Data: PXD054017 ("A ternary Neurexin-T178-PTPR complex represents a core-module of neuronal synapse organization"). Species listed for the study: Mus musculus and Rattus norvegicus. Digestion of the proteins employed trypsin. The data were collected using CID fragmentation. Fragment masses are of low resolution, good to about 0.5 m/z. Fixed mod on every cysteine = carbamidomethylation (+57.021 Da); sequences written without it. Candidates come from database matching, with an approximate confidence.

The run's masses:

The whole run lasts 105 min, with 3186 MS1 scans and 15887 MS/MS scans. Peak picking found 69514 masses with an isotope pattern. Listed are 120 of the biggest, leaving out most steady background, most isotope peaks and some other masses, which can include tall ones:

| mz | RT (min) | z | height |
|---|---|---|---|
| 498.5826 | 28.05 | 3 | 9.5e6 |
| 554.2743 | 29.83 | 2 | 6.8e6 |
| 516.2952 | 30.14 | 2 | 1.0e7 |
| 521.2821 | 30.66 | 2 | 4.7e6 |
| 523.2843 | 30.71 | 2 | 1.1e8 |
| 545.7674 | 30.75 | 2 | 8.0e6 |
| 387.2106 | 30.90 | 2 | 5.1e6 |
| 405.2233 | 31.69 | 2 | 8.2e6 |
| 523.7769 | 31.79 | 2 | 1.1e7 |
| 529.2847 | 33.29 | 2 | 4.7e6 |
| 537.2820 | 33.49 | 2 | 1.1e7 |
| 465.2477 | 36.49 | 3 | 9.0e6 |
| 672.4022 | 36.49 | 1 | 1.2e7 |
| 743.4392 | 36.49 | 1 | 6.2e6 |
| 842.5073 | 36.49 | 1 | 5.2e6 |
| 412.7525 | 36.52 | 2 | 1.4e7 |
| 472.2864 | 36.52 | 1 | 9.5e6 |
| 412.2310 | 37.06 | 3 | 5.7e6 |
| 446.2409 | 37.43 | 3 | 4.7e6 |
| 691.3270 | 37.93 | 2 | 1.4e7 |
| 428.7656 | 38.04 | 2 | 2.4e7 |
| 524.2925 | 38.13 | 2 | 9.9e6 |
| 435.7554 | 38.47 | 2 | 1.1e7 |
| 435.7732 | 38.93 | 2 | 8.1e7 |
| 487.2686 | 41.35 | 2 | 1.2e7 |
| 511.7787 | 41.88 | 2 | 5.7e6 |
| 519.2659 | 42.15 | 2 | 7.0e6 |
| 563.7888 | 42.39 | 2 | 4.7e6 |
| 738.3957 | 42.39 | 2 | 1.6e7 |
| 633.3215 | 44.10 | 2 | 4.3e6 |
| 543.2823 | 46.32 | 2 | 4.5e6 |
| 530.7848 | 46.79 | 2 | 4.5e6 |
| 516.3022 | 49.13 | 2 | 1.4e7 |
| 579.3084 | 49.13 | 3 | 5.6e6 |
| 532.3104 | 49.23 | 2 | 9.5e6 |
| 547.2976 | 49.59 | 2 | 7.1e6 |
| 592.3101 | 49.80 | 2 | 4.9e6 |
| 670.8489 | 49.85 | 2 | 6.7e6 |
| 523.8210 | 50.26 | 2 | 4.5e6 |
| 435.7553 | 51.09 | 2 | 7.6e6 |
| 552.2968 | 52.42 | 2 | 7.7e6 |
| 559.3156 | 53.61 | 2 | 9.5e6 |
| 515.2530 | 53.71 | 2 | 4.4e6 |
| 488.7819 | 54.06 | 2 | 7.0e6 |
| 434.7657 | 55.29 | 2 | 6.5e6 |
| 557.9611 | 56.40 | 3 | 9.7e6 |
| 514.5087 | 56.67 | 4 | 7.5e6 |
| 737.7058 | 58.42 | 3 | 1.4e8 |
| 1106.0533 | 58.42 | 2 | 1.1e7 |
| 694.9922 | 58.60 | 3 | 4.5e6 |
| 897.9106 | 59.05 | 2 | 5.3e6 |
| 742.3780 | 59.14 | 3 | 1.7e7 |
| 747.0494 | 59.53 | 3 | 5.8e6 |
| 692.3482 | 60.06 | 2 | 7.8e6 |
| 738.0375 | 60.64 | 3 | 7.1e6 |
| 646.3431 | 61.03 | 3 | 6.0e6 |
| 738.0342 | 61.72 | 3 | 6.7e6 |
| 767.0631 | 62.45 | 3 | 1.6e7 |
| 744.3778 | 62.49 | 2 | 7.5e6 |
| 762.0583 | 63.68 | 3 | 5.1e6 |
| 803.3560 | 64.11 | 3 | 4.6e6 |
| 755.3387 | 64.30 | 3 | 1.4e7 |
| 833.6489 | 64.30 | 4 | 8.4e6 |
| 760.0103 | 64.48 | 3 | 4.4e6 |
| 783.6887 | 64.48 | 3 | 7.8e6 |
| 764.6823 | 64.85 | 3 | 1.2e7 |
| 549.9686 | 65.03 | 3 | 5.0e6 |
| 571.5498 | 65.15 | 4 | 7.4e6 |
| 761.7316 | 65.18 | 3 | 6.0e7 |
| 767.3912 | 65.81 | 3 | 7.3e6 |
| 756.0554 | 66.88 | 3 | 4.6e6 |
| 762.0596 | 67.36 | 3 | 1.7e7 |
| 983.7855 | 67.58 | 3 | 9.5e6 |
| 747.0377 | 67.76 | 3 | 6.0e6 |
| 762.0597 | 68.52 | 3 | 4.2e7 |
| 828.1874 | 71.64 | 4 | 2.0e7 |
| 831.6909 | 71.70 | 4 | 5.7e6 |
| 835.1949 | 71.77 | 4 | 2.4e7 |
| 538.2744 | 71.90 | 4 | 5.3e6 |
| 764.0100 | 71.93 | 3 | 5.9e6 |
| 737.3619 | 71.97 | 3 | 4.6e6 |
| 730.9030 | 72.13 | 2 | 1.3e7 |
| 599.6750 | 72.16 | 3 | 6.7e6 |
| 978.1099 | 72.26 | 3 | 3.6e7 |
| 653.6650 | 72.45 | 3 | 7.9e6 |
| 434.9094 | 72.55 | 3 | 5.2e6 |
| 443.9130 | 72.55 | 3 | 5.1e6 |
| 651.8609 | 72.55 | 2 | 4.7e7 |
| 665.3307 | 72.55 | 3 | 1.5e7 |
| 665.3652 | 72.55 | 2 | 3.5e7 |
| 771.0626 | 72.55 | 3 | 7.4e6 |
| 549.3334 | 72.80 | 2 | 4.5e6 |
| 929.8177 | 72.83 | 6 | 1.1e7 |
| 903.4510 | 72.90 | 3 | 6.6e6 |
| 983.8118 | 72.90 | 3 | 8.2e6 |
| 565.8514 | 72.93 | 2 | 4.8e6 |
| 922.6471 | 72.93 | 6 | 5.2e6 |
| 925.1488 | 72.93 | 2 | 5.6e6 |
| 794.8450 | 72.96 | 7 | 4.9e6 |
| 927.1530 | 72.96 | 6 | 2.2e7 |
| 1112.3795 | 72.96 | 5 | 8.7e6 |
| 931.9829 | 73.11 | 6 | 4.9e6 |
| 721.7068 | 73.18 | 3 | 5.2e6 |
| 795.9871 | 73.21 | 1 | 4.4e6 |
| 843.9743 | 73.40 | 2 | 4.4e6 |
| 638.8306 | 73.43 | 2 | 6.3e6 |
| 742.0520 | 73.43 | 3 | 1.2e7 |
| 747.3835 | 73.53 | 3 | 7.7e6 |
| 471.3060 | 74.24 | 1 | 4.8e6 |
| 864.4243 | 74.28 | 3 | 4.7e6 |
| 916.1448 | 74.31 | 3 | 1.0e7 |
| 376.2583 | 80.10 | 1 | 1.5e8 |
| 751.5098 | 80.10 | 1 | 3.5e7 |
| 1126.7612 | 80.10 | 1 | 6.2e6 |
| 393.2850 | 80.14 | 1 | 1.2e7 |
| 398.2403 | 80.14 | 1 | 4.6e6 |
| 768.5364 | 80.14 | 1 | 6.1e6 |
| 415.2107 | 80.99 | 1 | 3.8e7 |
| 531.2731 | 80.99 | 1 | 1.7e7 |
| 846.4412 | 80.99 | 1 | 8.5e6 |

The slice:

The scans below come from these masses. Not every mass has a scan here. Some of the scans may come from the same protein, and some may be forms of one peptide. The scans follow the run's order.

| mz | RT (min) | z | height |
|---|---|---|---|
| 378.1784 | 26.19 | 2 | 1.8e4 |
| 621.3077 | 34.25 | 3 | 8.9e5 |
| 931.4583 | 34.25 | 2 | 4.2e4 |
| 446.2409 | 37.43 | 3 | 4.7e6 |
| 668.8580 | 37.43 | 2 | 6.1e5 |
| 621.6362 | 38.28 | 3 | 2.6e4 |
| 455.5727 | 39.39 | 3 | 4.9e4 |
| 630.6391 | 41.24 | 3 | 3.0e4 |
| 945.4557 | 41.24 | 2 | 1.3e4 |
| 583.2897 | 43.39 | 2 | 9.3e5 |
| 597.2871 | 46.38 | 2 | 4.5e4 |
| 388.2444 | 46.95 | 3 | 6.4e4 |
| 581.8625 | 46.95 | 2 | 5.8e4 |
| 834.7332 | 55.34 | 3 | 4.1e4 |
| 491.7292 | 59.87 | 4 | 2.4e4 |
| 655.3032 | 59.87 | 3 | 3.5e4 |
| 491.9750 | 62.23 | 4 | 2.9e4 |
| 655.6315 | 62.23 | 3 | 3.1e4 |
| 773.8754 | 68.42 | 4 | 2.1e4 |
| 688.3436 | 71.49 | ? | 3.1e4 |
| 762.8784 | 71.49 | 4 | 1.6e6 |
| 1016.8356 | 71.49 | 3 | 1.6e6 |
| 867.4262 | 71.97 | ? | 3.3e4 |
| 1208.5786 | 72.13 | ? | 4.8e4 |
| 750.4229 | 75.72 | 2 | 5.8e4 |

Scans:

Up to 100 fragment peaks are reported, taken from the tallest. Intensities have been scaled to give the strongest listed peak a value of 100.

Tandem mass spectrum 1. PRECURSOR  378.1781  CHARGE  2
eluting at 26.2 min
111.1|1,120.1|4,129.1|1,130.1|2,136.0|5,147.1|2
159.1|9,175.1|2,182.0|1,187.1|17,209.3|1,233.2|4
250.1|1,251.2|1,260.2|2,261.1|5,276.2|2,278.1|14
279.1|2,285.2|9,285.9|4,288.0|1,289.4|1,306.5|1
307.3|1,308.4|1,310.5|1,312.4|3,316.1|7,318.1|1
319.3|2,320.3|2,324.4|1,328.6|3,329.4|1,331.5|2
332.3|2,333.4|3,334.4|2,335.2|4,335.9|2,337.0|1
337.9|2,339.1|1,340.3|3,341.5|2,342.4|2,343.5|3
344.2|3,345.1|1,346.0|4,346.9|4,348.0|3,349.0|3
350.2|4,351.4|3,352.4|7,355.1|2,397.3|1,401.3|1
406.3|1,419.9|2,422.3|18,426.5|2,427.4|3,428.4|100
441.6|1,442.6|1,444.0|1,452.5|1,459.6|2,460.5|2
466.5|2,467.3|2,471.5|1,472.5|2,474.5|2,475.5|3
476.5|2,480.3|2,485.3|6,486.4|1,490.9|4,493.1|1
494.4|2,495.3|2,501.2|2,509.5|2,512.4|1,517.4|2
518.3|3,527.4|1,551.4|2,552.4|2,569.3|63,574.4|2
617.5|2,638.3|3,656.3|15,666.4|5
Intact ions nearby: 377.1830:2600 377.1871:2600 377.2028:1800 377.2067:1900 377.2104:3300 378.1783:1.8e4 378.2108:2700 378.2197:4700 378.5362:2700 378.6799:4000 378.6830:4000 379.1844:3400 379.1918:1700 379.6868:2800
Interpretation: ADGHMPK
Reliability: moderate
Also possible: none
Protein: Zinc fingers and homeoboxes protein 3 (Zhx3, Q8C0Q2), if the peptide is right
Fragment assignments: 569.3 = y5 | 285.2 = y5++ | 187.1 = b2 | 552.4 = y5-NH3 | 666.4 = y6-H2O | 159.1 = a2

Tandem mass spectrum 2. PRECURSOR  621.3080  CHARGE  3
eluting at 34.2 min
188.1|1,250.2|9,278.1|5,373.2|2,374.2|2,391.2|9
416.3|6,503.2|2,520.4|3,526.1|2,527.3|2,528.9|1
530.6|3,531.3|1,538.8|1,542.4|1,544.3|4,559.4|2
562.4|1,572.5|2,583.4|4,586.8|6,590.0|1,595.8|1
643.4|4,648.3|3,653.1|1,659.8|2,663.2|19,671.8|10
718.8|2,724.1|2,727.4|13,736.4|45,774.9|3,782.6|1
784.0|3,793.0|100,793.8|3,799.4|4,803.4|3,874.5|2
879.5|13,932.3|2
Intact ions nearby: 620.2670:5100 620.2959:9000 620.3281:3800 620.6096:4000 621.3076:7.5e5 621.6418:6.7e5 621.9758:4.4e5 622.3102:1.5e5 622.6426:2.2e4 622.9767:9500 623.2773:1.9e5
Interpretation: NYLEQPGKECVQPATK
Reliability: very high
Also possible: none
Protein: Sarcoplasmic/endoplasmic reticulum calcium ATPase 2 (Atp2a2, O55143)
Fragment assignments: 416.3 = y4 | 544.3 = y5 | 643.4 = y6 | 803.4 = y7 | 671.8 = y12++ | 736.4 = y13++ | 793.0 = y14++ | 583.4 = y15+++ | 278.1 = b2 | 391.2 = b3 | 520.4 = b4 | 648.3 = b5 | 527.3 = y5-NH3 | 784.0 = y14-H2O++ | 250.2 = a2 | 663.2 = y12-H2O++ or y12-NH3++ | 727.4 = y13-H2O++ or b6-H2O

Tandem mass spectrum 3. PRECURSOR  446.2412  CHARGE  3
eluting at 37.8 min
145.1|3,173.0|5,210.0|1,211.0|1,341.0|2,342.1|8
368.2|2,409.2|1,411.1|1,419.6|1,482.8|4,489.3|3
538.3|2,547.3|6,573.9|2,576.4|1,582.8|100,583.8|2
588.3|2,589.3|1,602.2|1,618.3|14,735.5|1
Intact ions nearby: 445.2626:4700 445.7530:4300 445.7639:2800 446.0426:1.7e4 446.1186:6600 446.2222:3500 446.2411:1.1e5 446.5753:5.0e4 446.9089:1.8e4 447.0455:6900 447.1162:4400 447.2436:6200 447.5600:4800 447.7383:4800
Interpretation: TAAENDFVTLKK
Reliability: very high
Also possible: none
Protein: Keratin, type II cytoskeletal 2 epidermal (KRT2, P35908, Homo sapiens) (or a close relative), a common contaminant
Fragment assignments: 489.3 = y4 | 368.2 = y6++ | 482.8 = y8++ | 547.3 = y9++ | 582.8 = y10++ | 618.3 = y11++ | 173.0 = b2 | 538.3 = y9-H2O++ | 145.1 = a2

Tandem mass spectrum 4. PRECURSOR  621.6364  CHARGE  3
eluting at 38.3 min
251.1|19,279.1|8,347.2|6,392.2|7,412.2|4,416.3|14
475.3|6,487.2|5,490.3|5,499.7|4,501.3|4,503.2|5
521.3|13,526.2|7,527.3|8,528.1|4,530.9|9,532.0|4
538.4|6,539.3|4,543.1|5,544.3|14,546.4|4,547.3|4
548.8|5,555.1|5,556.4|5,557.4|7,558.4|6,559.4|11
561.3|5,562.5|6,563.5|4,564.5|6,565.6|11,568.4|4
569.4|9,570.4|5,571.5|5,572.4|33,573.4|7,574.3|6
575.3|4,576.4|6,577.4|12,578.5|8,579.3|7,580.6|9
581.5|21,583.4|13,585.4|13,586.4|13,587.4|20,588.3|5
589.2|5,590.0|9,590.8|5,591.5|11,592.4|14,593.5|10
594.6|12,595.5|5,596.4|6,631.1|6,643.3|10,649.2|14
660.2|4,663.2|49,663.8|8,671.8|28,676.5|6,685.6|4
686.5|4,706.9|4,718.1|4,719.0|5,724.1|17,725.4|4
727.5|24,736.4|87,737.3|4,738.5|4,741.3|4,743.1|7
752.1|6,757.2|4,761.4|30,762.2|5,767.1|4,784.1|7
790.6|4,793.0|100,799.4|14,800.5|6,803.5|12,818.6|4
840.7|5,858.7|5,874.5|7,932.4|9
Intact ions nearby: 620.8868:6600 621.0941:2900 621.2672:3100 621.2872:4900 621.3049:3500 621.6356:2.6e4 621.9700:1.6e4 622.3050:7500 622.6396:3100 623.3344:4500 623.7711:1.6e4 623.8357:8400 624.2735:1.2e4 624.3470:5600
Relative to scan 2, this peptide measures about 0.99 Da heavier. The peaks in common include that scan's y4, y5, y6, y7, y12++, y13++ and y14++.
Interpretation: N[Deamidated]YLEQPGKECVQPATK
Reliability: very high
Also possible: none
Protein: Sarcoplasmic/endoplasmic reticulum calcium ATPase 2 (Atp2a2, O55143)
Fragment assignments: 416.3 = y4 | 544.3 = y5 | 643.3 = y6 | 803.5 = y7 | 932.4 = y8 | 559.4 = y10++ | 671.8 = y12++ | 736.4 = y13++ | 793.0 = y14++ | 279.1 = b2 | 392.2 = b3 | 521.3 = b4 | 649.2 = b5 | 799.4 = b14-H2O++ | 251.1 = a2 | 530.9 = b9++ or y9++

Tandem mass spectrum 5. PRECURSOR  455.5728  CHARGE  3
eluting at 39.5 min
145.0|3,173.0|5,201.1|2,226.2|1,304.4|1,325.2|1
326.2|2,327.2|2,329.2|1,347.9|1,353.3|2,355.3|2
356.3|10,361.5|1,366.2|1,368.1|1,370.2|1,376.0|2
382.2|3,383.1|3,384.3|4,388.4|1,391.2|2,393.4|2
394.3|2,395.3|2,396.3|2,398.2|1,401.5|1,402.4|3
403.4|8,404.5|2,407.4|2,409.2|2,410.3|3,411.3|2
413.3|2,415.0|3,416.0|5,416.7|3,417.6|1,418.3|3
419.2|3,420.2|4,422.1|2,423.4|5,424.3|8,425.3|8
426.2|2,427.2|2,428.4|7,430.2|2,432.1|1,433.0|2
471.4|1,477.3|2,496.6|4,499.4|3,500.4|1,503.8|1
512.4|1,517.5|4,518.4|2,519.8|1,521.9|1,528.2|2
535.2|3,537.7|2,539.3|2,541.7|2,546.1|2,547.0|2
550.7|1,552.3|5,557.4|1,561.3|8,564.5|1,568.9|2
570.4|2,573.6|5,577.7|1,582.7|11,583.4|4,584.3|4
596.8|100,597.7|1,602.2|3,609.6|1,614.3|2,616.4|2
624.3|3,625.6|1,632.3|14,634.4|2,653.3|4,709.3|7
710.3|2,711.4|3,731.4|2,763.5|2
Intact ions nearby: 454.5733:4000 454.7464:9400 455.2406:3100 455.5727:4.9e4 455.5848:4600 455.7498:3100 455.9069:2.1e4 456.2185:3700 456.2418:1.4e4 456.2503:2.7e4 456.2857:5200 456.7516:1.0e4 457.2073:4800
Compared with scan 3, this peptide measures about 27.99 Da heavier. The peaks in common include that scan's b2. Shifted by that mass, divided by the ion's charge: scan 3's y4 to 517.5, y6++ to 382.2, y10++ to 596.8, y11++ to 632.3.
Interpretation: TAAENDFVT[Formyl]LKK
Reliability: high
Also possible: none
Protein: Keratin, type II cytoskeletal 2 epidermal (KRT2, P35908, Homo sapiens) (or a close relative), a common contaminant
Fragment assignments: 517.5 = y4 | 616.4 = y5 | 382.2 = y6++ | 596.8 = y10++ | 632.3 = y11++ | 173.0 = b2 | 602.2 = b6

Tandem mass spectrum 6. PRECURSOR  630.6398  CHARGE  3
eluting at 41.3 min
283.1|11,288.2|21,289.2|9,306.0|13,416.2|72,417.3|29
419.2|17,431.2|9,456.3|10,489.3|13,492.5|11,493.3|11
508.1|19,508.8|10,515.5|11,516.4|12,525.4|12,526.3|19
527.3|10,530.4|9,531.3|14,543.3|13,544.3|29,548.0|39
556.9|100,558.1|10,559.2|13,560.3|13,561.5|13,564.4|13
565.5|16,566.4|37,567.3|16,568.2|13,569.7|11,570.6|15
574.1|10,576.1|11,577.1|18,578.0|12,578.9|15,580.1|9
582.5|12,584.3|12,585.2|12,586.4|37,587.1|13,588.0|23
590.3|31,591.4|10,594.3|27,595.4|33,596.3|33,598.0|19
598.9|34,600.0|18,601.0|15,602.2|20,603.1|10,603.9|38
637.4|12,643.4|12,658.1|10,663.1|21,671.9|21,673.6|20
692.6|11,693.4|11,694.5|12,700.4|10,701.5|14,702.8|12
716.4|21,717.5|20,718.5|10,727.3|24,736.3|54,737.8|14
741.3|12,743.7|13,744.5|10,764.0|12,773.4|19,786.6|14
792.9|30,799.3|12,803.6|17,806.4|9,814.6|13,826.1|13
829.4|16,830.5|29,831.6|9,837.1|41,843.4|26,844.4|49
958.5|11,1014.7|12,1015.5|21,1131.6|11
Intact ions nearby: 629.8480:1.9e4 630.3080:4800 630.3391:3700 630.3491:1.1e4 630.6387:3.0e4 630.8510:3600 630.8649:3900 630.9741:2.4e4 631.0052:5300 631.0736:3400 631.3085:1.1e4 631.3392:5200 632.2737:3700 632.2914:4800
Compared with scan 2, this peptide measures about 28.00 Da heavier. The peaks in common include scan 2's y4, y6, y7, y12++, y13++ and y14++. Moved by the same mass: that scan's b2 to 306.0, b3 to 419.2, b4 to 548.0.
Interpretation: [Formyl]-NYLEQPGKECVQPATK
Reliability: high
Also possible: none
Protein: Sarcoplasmic/endoplasmic reticulum calcium ATPase 2 (Atp2a2, O55143)
Fragment assignments: 416.2 = y4 | 643.4 = y6 | 803.6 = y7 | 671.9 = y12++ | 736.3 = y13++ | 792.9 = y14++ | 306.0 = b2 | 419.2 = b3 | 548.0 = b4 | 773.4 = b6 | 830.5 = b7 | 958.5 = b8 | 737.8 = b12++ | 786.6 = b13++ | 531.3 = b4-NH3 or y9++ | 544.3 = y5 or b9++ | 831.6 = b7 iso1

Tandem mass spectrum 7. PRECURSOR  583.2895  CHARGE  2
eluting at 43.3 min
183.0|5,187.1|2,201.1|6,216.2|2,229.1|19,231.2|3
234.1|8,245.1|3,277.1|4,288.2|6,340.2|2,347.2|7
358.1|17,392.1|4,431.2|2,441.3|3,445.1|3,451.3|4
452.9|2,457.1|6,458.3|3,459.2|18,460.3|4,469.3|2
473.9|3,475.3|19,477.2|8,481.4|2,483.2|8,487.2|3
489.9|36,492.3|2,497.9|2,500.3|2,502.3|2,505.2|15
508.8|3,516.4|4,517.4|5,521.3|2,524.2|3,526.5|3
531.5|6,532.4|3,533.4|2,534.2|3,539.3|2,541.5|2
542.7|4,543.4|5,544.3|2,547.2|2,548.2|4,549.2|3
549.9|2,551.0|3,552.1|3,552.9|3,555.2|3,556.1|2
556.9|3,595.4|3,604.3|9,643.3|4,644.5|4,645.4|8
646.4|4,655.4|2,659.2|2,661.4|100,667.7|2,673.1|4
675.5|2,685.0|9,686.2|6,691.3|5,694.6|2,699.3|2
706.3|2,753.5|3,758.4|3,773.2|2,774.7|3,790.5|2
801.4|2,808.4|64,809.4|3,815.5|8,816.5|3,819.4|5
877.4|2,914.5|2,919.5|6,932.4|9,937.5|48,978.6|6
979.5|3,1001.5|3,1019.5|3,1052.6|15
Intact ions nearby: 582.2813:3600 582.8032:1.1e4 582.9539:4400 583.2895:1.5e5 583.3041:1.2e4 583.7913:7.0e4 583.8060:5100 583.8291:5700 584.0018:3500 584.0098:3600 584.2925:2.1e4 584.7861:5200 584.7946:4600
Interpretation: LDEFGEQLSK
Reliability: very high
Also possible: none
Protein: Sarcoplasmic/endoplasmic reticulum calcium ATPase 2 (Atp2a2, O55143) (or a close relative)
Fragment assignments: 234.1 = y2 | 347.2 = y3 | 475.3 = y4 | 604.3 = y5 | 661.4 = y6 | 808.4 = y7 | 937.5 = y8 | 1052.6 = y9 | 229.1 = b2 | 358.1 = b3 | 505.2 = b4 | 691.3 = b6 | 819.4 = b7 | 932.4 = b8 | 1019.5 = b9 | 216.2 = y2-H2O | 790.5 = y7-H2O | 919.5 = y8-H2O | 340.2 = b3-H2O | 487.2 = b4-H2O | 801.4 = b7-H2O | 914.5 = b8-H2O | 1001.5 = b9-H2O | 201.1 = a2 | 477.2 = a4 | 809.4 = y7 iso1

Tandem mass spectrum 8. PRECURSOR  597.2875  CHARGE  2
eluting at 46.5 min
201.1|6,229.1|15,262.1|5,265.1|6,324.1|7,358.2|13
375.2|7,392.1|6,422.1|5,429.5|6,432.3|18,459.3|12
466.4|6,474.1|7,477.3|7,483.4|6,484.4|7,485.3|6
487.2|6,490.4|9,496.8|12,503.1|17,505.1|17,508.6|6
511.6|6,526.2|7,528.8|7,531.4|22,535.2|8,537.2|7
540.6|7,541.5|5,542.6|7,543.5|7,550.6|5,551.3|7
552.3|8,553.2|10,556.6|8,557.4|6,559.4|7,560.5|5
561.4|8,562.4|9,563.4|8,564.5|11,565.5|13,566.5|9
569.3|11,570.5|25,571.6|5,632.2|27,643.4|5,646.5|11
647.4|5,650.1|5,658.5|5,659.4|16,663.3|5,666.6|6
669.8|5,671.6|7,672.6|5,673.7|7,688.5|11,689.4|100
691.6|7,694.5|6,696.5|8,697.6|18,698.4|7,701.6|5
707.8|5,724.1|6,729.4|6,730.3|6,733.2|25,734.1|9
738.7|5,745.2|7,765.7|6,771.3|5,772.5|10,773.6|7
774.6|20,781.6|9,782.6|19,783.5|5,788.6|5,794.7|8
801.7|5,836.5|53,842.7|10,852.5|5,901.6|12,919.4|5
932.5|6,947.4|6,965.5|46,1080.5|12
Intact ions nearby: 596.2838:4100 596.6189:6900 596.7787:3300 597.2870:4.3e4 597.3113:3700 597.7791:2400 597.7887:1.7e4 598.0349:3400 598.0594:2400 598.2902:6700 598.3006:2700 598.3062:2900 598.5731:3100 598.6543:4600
Compared with scan 7, this peptide measures about 28.00 Da heavier. Recurring here: scan 7's b2, b3, b4 and b8. Moved by the same mass: scan 7's y2 to 262.1, y3 to 375.2, y4 to 503.1, y5 to 632.2, y6 to 689.4.
Interpretation: LDEFGEQLS[Formyl]K
Reliability: high
Also possible: none
Protein: Sarcoplasmic/endoplasmic reticulum calcium ATPase 2 (Atp2a2, O55143) (or a close relative)
Fragment assignments: 262.1 = y2 | 375.2 = y3 | 503.1 = y4 | 632.2 = y5 | 689.4 = y6 | 836.5 = y7 | 965.5 = y8 | 1080.5 = y9 | 229.1 = b2 | 358.2 = b3 | 505.1 = b4 | 932.5 = b8 | 947.4 = y8-H2O | 487.2 = b4-H2O | 201.1 = a2 | 477.3 = a4 | 663.3 = a6

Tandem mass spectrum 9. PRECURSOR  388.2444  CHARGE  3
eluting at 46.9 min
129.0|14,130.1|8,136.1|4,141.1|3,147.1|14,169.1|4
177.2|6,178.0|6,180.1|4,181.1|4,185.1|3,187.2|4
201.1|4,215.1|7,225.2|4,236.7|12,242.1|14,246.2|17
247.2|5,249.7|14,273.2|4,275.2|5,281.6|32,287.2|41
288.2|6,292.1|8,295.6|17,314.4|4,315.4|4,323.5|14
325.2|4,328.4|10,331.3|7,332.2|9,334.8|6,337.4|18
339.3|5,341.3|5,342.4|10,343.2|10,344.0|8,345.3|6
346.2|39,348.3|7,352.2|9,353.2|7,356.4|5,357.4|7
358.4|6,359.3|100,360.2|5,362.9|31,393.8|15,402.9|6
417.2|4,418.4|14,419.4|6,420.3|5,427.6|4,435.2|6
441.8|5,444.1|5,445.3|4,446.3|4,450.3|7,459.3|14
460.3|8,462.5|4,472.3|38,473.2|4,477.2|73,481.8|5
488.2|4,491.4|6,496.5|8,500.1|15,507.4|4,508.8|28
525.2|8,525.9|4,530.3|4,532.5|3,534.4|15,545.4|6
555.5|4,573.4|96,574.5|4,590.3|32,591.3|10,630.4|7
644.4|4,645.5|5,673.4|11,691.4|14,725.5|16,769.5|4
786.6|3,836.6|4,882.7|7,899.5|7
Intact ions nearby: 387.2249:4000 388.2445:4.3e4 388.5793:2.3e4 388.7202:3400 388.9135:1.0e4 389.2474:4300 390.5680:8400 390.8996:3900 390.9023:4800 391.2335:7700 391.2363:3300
Interpretation: KYQGLTILVK
Reliability: very high
Also possible: none
Protein: Glutamate receptor ionotropic, NMDA 1 (Grin1, P35438)
Fragment assignments: 147.1 = y1 | 246.2 = y2 | 359.3 = y3 | 472.3 = y4 | 236.7 = y4++ | 573.4 = y5 | 287.2 = y5++ | 292.1 = b2 | 477.2 = b4 | 590.3 = b5 | 295.6 = b5++ | 691.4 = b6 | 346.2 = b6++ | 129.0 = y1-H2O | 725.5 = y7-H2O | 275.2 = b2-NH3 | 337.4 = b6-H2O++ | 393.8 = b7-H2O++ | 459.3 = b4-H2O or b8++ | 508.8 = b9++ or y9-H2O++ | 136.1 = Y immonium | 360.2 = y3 iso1 | 473.2 = y4 iso1 | 574.5 = y5 iso1 | 591.3 = b5 iso1

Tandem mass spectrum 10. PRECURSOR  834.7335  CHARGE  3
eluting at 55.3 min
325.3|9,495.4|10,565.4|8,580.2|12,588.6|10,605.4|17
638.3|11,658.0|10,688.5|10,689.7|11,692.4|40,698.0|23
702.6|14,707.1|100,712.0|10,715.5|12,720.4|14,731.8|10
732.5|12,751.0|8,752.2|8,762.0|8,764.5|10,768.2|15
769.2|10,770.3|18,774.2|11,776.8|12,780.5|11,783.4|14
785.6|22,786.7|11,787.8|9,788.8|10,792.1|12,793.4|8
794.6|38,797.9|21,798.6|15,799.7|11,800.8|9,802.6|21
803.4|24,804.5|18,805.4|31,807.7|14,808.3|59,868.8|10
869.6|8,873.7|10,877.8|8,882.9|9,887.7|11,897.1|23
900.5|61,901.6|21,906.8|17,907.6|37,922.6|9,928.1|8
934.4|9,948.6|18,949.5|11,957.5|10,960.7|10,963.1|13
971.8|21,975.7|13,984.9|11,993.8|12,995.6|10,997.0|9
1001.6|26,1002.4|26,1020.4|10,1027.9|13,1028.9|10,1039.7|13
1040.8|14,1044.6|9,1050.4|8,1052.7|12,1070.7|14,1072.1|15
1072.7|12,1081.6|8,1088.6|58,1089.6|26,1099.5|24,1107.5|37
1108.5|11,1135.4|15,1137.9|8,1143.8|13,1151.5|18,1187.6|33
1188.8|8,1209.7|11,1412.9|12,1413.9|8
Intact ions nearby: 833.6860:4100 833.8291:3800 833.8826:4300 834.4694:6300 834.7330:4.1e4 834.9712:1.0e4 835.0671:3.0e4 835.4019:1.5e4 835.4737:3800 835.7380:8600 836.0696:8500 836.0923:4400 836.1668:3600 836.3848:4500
Interpretation: M[Oxidation]SGDLSSNVTVSVTS[Formyl]STISSNVASK
Reliability: very low
Also possible: M[Oxidation]SGDLSSNVTVSVT[Formyl]SSTISSNVASK, very low
The doubt is over which residue is modified.
Protein: Keratin, type II cytoskeletal 2 epidermal (KRT2, P35908, Homo sapiens) (or a close relative), a common contaminant, if the peptide is right
Fragment assignments (top candidate): 605.4 = y6 | 692.4 = y7 | 805.4 = y8 | 1209.7 = y12 | 798.6 = y16++ | 948.6 = y19++ | 808.3 = b8 | 1107.5 = b11 | 698.0 = b14++ | 1099.5 = b22++

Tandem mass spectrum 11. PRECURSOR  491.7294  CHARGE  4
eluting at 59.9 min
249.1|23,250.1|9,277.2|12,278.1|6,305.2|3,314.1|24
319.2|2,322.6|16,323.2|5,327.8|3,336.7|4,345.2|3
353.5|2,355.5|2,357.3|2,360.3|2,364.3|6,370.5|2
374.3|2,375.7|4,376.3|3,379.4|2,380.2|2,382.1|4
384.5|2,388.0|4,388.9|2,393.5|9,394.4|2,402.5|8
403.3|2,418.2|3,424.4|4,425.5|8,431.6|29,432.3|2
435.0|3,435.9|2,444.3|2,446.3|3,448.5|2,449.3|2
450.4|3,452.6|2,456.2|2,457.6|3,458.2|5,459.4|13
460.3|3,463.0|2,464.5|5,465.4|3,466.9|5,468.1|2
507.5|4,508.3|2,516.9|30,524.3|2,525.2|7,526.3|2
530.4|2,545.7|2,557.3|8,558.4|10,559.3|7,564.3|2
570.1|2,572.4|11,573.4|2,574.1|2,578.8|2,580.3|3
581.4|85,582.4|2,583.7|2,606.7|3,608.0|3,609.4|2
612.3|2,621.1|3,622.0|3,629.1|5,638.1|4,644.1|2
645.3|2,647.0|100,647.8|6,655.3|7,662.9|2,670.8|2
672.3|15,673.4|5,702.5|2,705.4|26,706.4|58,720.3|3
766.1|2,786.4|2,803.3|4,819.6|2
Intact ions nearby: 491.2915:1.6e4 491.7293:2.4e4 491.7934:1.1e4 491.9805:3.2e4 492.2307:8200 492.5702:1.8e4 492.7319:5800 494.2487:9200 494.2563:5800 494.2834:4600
Interpretation: SHENGFMEDLDKTWVR
Reliability: very high
Also possible: none
Protein: Glutamate receptor ionotropic, NMDA 1 (Grin1, P35438)
Fragment assignments: 459.4 = y7++ | 516.9 = y8++ | 581.4 = y9++ | 647.0 = y10++ | 431.6 = y10+++ | 525.2 = b5 | 672.3 = b6 | 803.3 = b7 | 526.3 = b5 iso1 | 673.4 = b6 iso1

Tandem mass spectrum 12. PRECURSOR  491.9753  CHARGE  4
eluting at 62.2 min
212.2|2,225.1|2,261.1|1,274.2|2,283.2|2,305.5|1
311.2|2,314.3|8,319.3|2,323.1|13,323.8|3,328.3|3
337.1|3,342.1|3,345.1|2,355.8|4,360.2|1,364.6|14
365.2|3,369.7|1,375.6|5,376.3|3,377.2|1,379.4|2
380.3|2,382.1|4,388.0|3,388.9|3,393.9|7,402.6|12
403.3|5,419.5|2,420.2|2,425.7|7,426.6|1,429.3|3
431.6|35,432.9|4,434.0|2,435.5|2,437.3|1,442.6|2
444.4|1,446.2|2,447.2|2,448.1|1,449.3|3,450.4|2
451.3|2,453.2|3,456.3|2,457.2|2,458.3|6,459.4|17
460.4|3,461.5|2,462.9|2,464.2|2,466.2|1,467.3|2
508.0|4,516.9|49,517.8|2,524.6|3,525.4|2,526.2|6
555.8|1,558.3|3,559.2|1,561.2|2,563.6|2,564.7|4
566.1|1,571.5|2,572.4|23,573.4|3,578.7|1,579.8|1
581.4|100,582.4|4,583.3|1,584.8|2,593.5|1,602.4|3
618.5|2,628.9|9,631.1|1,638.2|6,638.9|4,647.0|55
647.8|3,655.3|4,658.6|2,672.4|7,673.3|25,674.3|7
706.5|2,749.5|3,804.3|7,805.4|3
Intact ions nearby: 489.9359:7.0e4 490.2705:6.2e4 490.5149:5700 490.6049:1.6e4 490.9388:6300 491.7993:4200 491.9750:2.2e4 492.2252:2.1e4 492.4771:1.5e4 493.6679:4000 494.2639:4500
Against scan 11, this peptide measures about 0.98 Da heavier. Recurring here: scan 11's y7++, y8++, y10++ and y10+++.
Interpretation: SHEN[Deamidated]GFMEDLDKTWVR
Reliability: high
Also possible: none
Protein: Glutamate receptor ionotropic, NMDA 1 (Grin1, P35438)
Fragment assignments: 274.2 = y2 | 459.4 = y7++ | 516.9 = y8++ | 647.0 = y10++ | 431.6 = y10+++ | 526.2 = b5 | 673.3 = b6 | 402.6 = b7++ or y6++ | 572.4 = b10-H2O++ or y9-H2O++ | 581.4 = y9++ or b10++ | 674.3 = b6 iso1

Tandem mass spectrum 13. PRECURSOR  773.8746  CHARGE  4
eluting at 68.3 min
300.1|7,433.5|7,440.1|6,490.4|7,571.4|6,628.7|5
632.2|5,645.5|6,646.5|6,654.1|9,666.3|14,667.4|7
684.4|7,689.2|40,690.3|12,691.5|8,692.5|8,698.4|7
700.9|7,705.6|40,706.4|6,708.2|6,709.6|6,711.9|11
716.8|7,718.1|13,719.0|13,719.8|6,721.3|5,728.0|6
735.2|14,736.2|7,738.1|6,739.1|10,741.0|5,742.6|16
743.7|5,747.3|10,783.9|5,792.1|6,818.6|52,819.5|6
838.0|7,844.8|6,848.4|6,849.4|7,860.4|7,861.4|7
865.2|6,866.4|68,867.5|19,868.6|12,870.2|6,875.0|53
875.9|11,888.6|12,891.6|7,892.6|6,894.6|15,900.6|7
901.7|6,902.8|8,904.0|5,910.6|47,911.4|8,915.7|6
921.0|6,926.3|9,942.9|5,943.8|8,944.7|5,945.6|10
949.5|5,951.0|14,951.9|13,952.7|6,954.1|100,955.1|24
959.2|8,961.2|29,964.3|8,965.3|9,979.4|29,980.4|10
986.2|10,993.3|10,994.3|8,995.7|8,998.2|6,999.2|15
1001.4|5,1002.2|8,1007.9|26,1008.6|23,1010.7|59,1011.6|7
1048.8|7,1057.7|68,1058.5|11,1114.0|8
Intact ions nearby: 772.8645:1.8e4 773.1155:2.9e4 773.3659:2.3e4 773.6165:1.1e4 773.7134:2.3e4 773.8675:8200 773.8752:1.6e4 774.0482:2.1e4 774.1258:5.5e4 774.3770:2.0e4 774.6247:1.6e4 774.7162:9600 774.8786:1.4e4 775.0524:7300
Interpretation: VLYDAEISQIHQSVTDTNVILSM[Oxidation]DNS[Formyl]R
Reliability: moderate
Also possible: VLYDAEISQIHQSVTDTNVILS[Formyl]M[Oxidation]DNSR, very low
The doubt is over which residue is modified.
Protein: Keratin, type II cytoskeletal 2 epidermal (KRT2, P35908, Homo sapiens) (or a close relative), a common contaminant
Fragment assignments (top candidate): 666.3 = y5 | 866.4 = y7 | 979.4 = y8 | 951.0 = b17++ | 1007.9 = b18++ | 1057.7 = b19++ | 1114.0 = b20++ | 667.4 = y5 iso1 | 867.5 = y7 iso1 | 980.4 = y8 iso1

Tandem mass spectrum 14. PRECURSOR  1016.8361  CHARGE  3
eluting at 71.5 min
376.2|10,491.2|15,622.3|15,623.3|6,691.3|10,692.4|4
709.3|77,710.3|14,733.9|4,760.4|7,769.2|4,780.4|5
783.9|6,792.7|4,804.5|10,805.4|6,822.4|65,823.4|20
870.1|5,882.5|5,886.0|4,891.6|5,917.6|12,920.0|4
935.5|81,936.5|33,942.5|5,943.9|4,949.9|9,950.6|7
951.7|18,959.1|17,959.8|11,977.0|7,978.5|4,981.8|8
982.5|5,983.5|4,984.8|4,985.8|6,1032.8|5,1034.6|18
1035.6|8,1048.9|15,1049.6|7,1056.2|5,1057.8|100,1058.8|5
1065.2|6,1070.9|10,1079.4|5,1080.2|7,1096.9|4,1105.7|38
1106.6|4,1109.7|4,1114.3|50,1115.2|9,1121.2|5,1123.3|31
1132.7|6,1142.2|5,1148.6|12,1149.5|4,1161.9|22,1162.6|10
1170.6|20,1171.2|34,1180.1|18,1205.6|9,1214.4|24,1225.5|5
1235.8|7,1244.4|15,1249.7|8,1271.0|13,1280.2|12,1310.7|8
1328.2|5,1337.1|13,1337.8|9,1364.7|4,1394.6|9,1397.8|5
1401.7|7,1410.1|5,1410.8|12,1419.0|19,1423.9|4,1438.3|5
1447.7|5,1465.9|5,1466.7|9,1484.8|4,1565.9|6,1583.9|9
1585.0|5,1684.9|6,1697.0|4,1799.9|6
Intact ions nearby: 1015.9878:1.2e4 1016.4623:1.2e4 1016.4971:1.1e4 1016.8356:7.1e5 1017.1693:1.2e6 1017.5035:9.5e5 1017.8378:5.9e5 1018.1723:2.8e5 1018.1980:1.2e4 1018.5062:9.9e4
Interpretation: VLYDAEISQIHQSVTDTNVILSMDNSR
Reliability: very high
Also possible: none
Protein: Keratin, type II cytoskeletal 2 epidermal (KRT2, P35908, Homo sapiens) (or a close relative), a common contaminant
Fragment assignments: 376.2 = y3 | 622.3 = y5 | 709.3 = y6 | 822.4 = y7 | 935.5 = y8 | 1034.6 = y9 | 1148.6 = y10 | 1249.7 = y11 | 1364.7 = y12 | 959.1 = y17++ | 1123.3 = y20++ | 1244.4 = y22++ | 1419.0 = y25++ | 691.3 = b6 | 804.5 = b7 | 1132.7 = b10 | 1397.8 = b12 | 1484.8 = b13 | 1583.9 = b14 | 1684.9 = b15 | 1799.9 = b16 | 1057.8 = b19++ | 1114.3 = b20++ | 1214.4 = b22++ | 1394.6 = b25++ | 1447.7 = y13-H2O | 491.2 = y4 or b4 | 1170.6 = b21++ or y21-H2O++ | 1337.1 = y24++ or b24++ | 623.3 = y5 iso1 | 692.4 = b6 iso1 | 710.3 = y6 iso1 | 823.4 = y7 iso1 | 936.5 = y8 iso1 | 1035.6 = y9 iso1 | 1149.5 = y10 iso1 | 1585.0 = b14 iso1

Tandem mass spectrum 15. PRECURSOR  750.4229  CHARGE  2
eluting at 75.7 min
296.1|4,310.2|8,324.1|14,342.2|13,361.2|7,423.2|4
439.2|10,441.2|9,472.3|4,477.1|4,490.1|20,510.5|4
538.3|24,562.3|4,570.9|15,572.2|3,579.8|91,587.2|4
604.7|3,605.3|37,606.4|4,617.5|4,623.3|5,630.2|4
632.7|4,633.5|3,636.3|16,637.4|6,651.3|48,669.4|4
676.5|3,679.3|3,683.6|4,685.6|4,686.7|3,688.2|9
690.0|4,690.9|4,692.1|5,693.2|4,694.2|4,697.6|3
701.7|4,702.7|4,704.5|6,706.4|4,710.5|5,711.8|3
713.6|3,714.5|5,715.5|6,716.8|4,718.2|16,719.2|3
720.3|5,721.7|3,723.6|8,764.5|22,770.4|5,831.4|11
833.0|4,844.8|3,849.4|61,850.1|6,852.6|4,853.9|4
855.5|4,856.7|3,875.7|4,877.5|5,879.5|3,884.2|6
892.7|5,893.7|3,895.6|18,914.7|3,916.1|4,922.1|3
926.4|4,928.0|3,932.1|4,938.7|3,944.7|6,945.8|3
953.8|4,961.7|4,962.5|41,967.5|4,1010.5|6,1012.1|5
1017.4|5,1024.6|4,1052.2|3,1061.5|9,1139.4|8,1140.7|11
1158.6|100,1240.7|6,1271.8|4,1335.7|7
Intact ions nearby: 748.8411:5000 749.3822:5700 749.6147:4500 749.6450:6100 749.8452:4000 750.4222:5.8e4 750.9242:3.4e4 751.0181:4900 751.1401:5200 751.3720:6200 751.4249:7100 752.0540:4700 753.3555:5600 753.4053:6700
Interpretation: [Formyl]-ISLPVILMDETLK
Reliability: high
Also possible: none
Protein: Sarcoplasmic/endoplasmic reticulum calcium ATPase 2 (Atp2a2, O55143)
Fragment assignments: 361.2 = y3 | 490.1 = y4 | 605.3 = y5 | 849.4 = y7 | 962.5 = y8 | 1061.5 = y9 | 1158.6 = y10 | 579.8 = y10++ | 1271.8 = y11 | 636.3 = y11++ | 342.2 = b3 | 439.2 = b4 | 538.3 = b5 | 651.3 = b6 | 764.5 = b7 | 895.6 = b8 | 1010.5 = b9 | 1240.7 = b11 | 472.3 = y4-H2O | 587.2 = y5-H2O | 831.4 = y7-H2O | 1140.7 = y10-H2O | 570.9 = y10-H2O++ | 324.1 = b3-H2O | 877.5 = b8-H2O | 1335.7 = b12-H2O | 606.4 = y5 iso1

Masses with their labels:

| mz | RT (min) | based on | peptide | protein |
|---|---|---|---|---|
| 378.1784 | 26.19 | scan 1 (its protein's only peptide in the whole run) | ADGHMPK (uncertain) | Zhx3, if the peptide is right (rests on one peptide) |
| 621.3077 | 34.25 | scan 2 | NYLEQPGKECVQPATK | Atp2a2 |
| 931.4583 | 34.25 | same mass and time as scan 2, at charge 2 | NYLEQPGKECVQPATK | Atp2a2 |
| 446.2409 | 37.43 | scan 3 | TAAENDFVTLKK | KRT2 of Homo sapiens (or a close relative), a contaminant |
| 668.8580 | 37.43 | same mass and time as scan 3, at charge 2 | TAAENDFVTLKK | KRT2 of Homo sapiens (or a close relative), a contaminant |
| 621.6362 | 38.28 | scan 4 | N[Deamidated]YLEQPGKECVQPATK | Atp2a2 |
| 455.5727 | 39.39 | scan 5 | TAAENDFVT[Formyl]LKK | KRT2 of Homo sapiens (or a close relative), a contaminant |
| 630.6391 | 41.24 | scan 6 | [Formyl]-NYLEQPGKECVQPATK | Atp2a2 |
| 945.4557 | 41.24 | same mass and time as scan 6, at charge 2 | [Formyl]-NYLEQPGKECVQPATK | Atp2a2 |
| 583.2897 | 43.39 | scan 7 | LDEFGEQLSK | Atp2a2 (or a close relative) |
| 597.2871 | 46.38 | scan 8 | LDEFGEQLS[Formyl]K | Atp2a2 (or a close relative) |
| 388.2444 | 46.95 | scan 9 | KYQGLTILVK | Grin1 |
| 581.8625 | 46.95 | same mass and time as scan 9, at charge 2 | KYQGLTILVK | Grin1 |
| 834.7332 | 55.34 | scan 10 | M[Oxidation]SGDLSSNVTVSVTS[Formyl]STISSNVASK (only a guess) | KRT2 of Homo sapiens (or a close relative), a contaminant, if the peptide is right |
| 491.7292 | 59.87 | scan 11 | SHENGFMEDLDKTWVR | Grin1 |
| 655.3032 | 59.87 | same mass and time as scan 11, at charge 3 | SHENGFMEDLDKTWVR | Grin1 |
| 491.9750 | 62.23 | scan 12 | SHEN[Deamidated]GFMEDLDKTWVR | Grin1 |
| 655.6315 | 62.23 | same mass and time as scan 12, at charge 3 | SHEN[Deamidated]GFMEDLDKTWVR | Grin1 |
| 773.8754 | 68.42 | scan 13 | VLYDAEISQIHQSVTDTNVILSM[Oxidation]DNS[Formyl]R (site uncertain) | KRT2 of Homo sapiens (or a close relative), a contaminant |
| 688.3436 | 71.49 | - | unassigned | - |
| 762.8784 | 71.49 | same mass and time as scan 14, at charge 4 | VLYDAEISQIHQSVTDTNVILSMDNSR | KRT2 of Homo sapiens (or a close relative), a contaminant |
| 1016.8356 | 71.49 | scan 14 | VLYDAEISQIHQSVTDTNVILSMDNSR | KRT2 of Homo sapiens (or a close relative), a contaminant |
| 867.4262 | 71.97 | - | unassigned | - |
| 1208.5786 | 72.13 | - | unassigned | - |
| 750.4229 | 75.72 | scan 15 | [Formyl]-ISLPVILMDETLK | Atp2a2 |

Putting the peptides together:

- Scans 2, 4, 6, 7, 8 and 15: 3 peptides of Sarcoplasmic/endoplasmic reticulum calcium ATPase 2 (Atp2a2, O55143). These scans cover residues 253-262, 972-984 and 989-1004 of its 1044 residues. 1 of the peptides could also come from a close relative.
- Scans 3, 5, 13 and 14: 2 peptides of Keratin, type II cytoskeletal 2 epidermal (KRT2, P35908, Homo sapiens), a common contaminant. These scans cover residues 276-287 and 315-341 of its 639 residues. Scan 10 may belong here too.
- Scans 9, 11 and 12: 2 peptides of Glutamate receptor ionotropic, NMDA 1 (Grin1, P35438). These scans cover residues 534-543 and 779-794 of its 938 residues.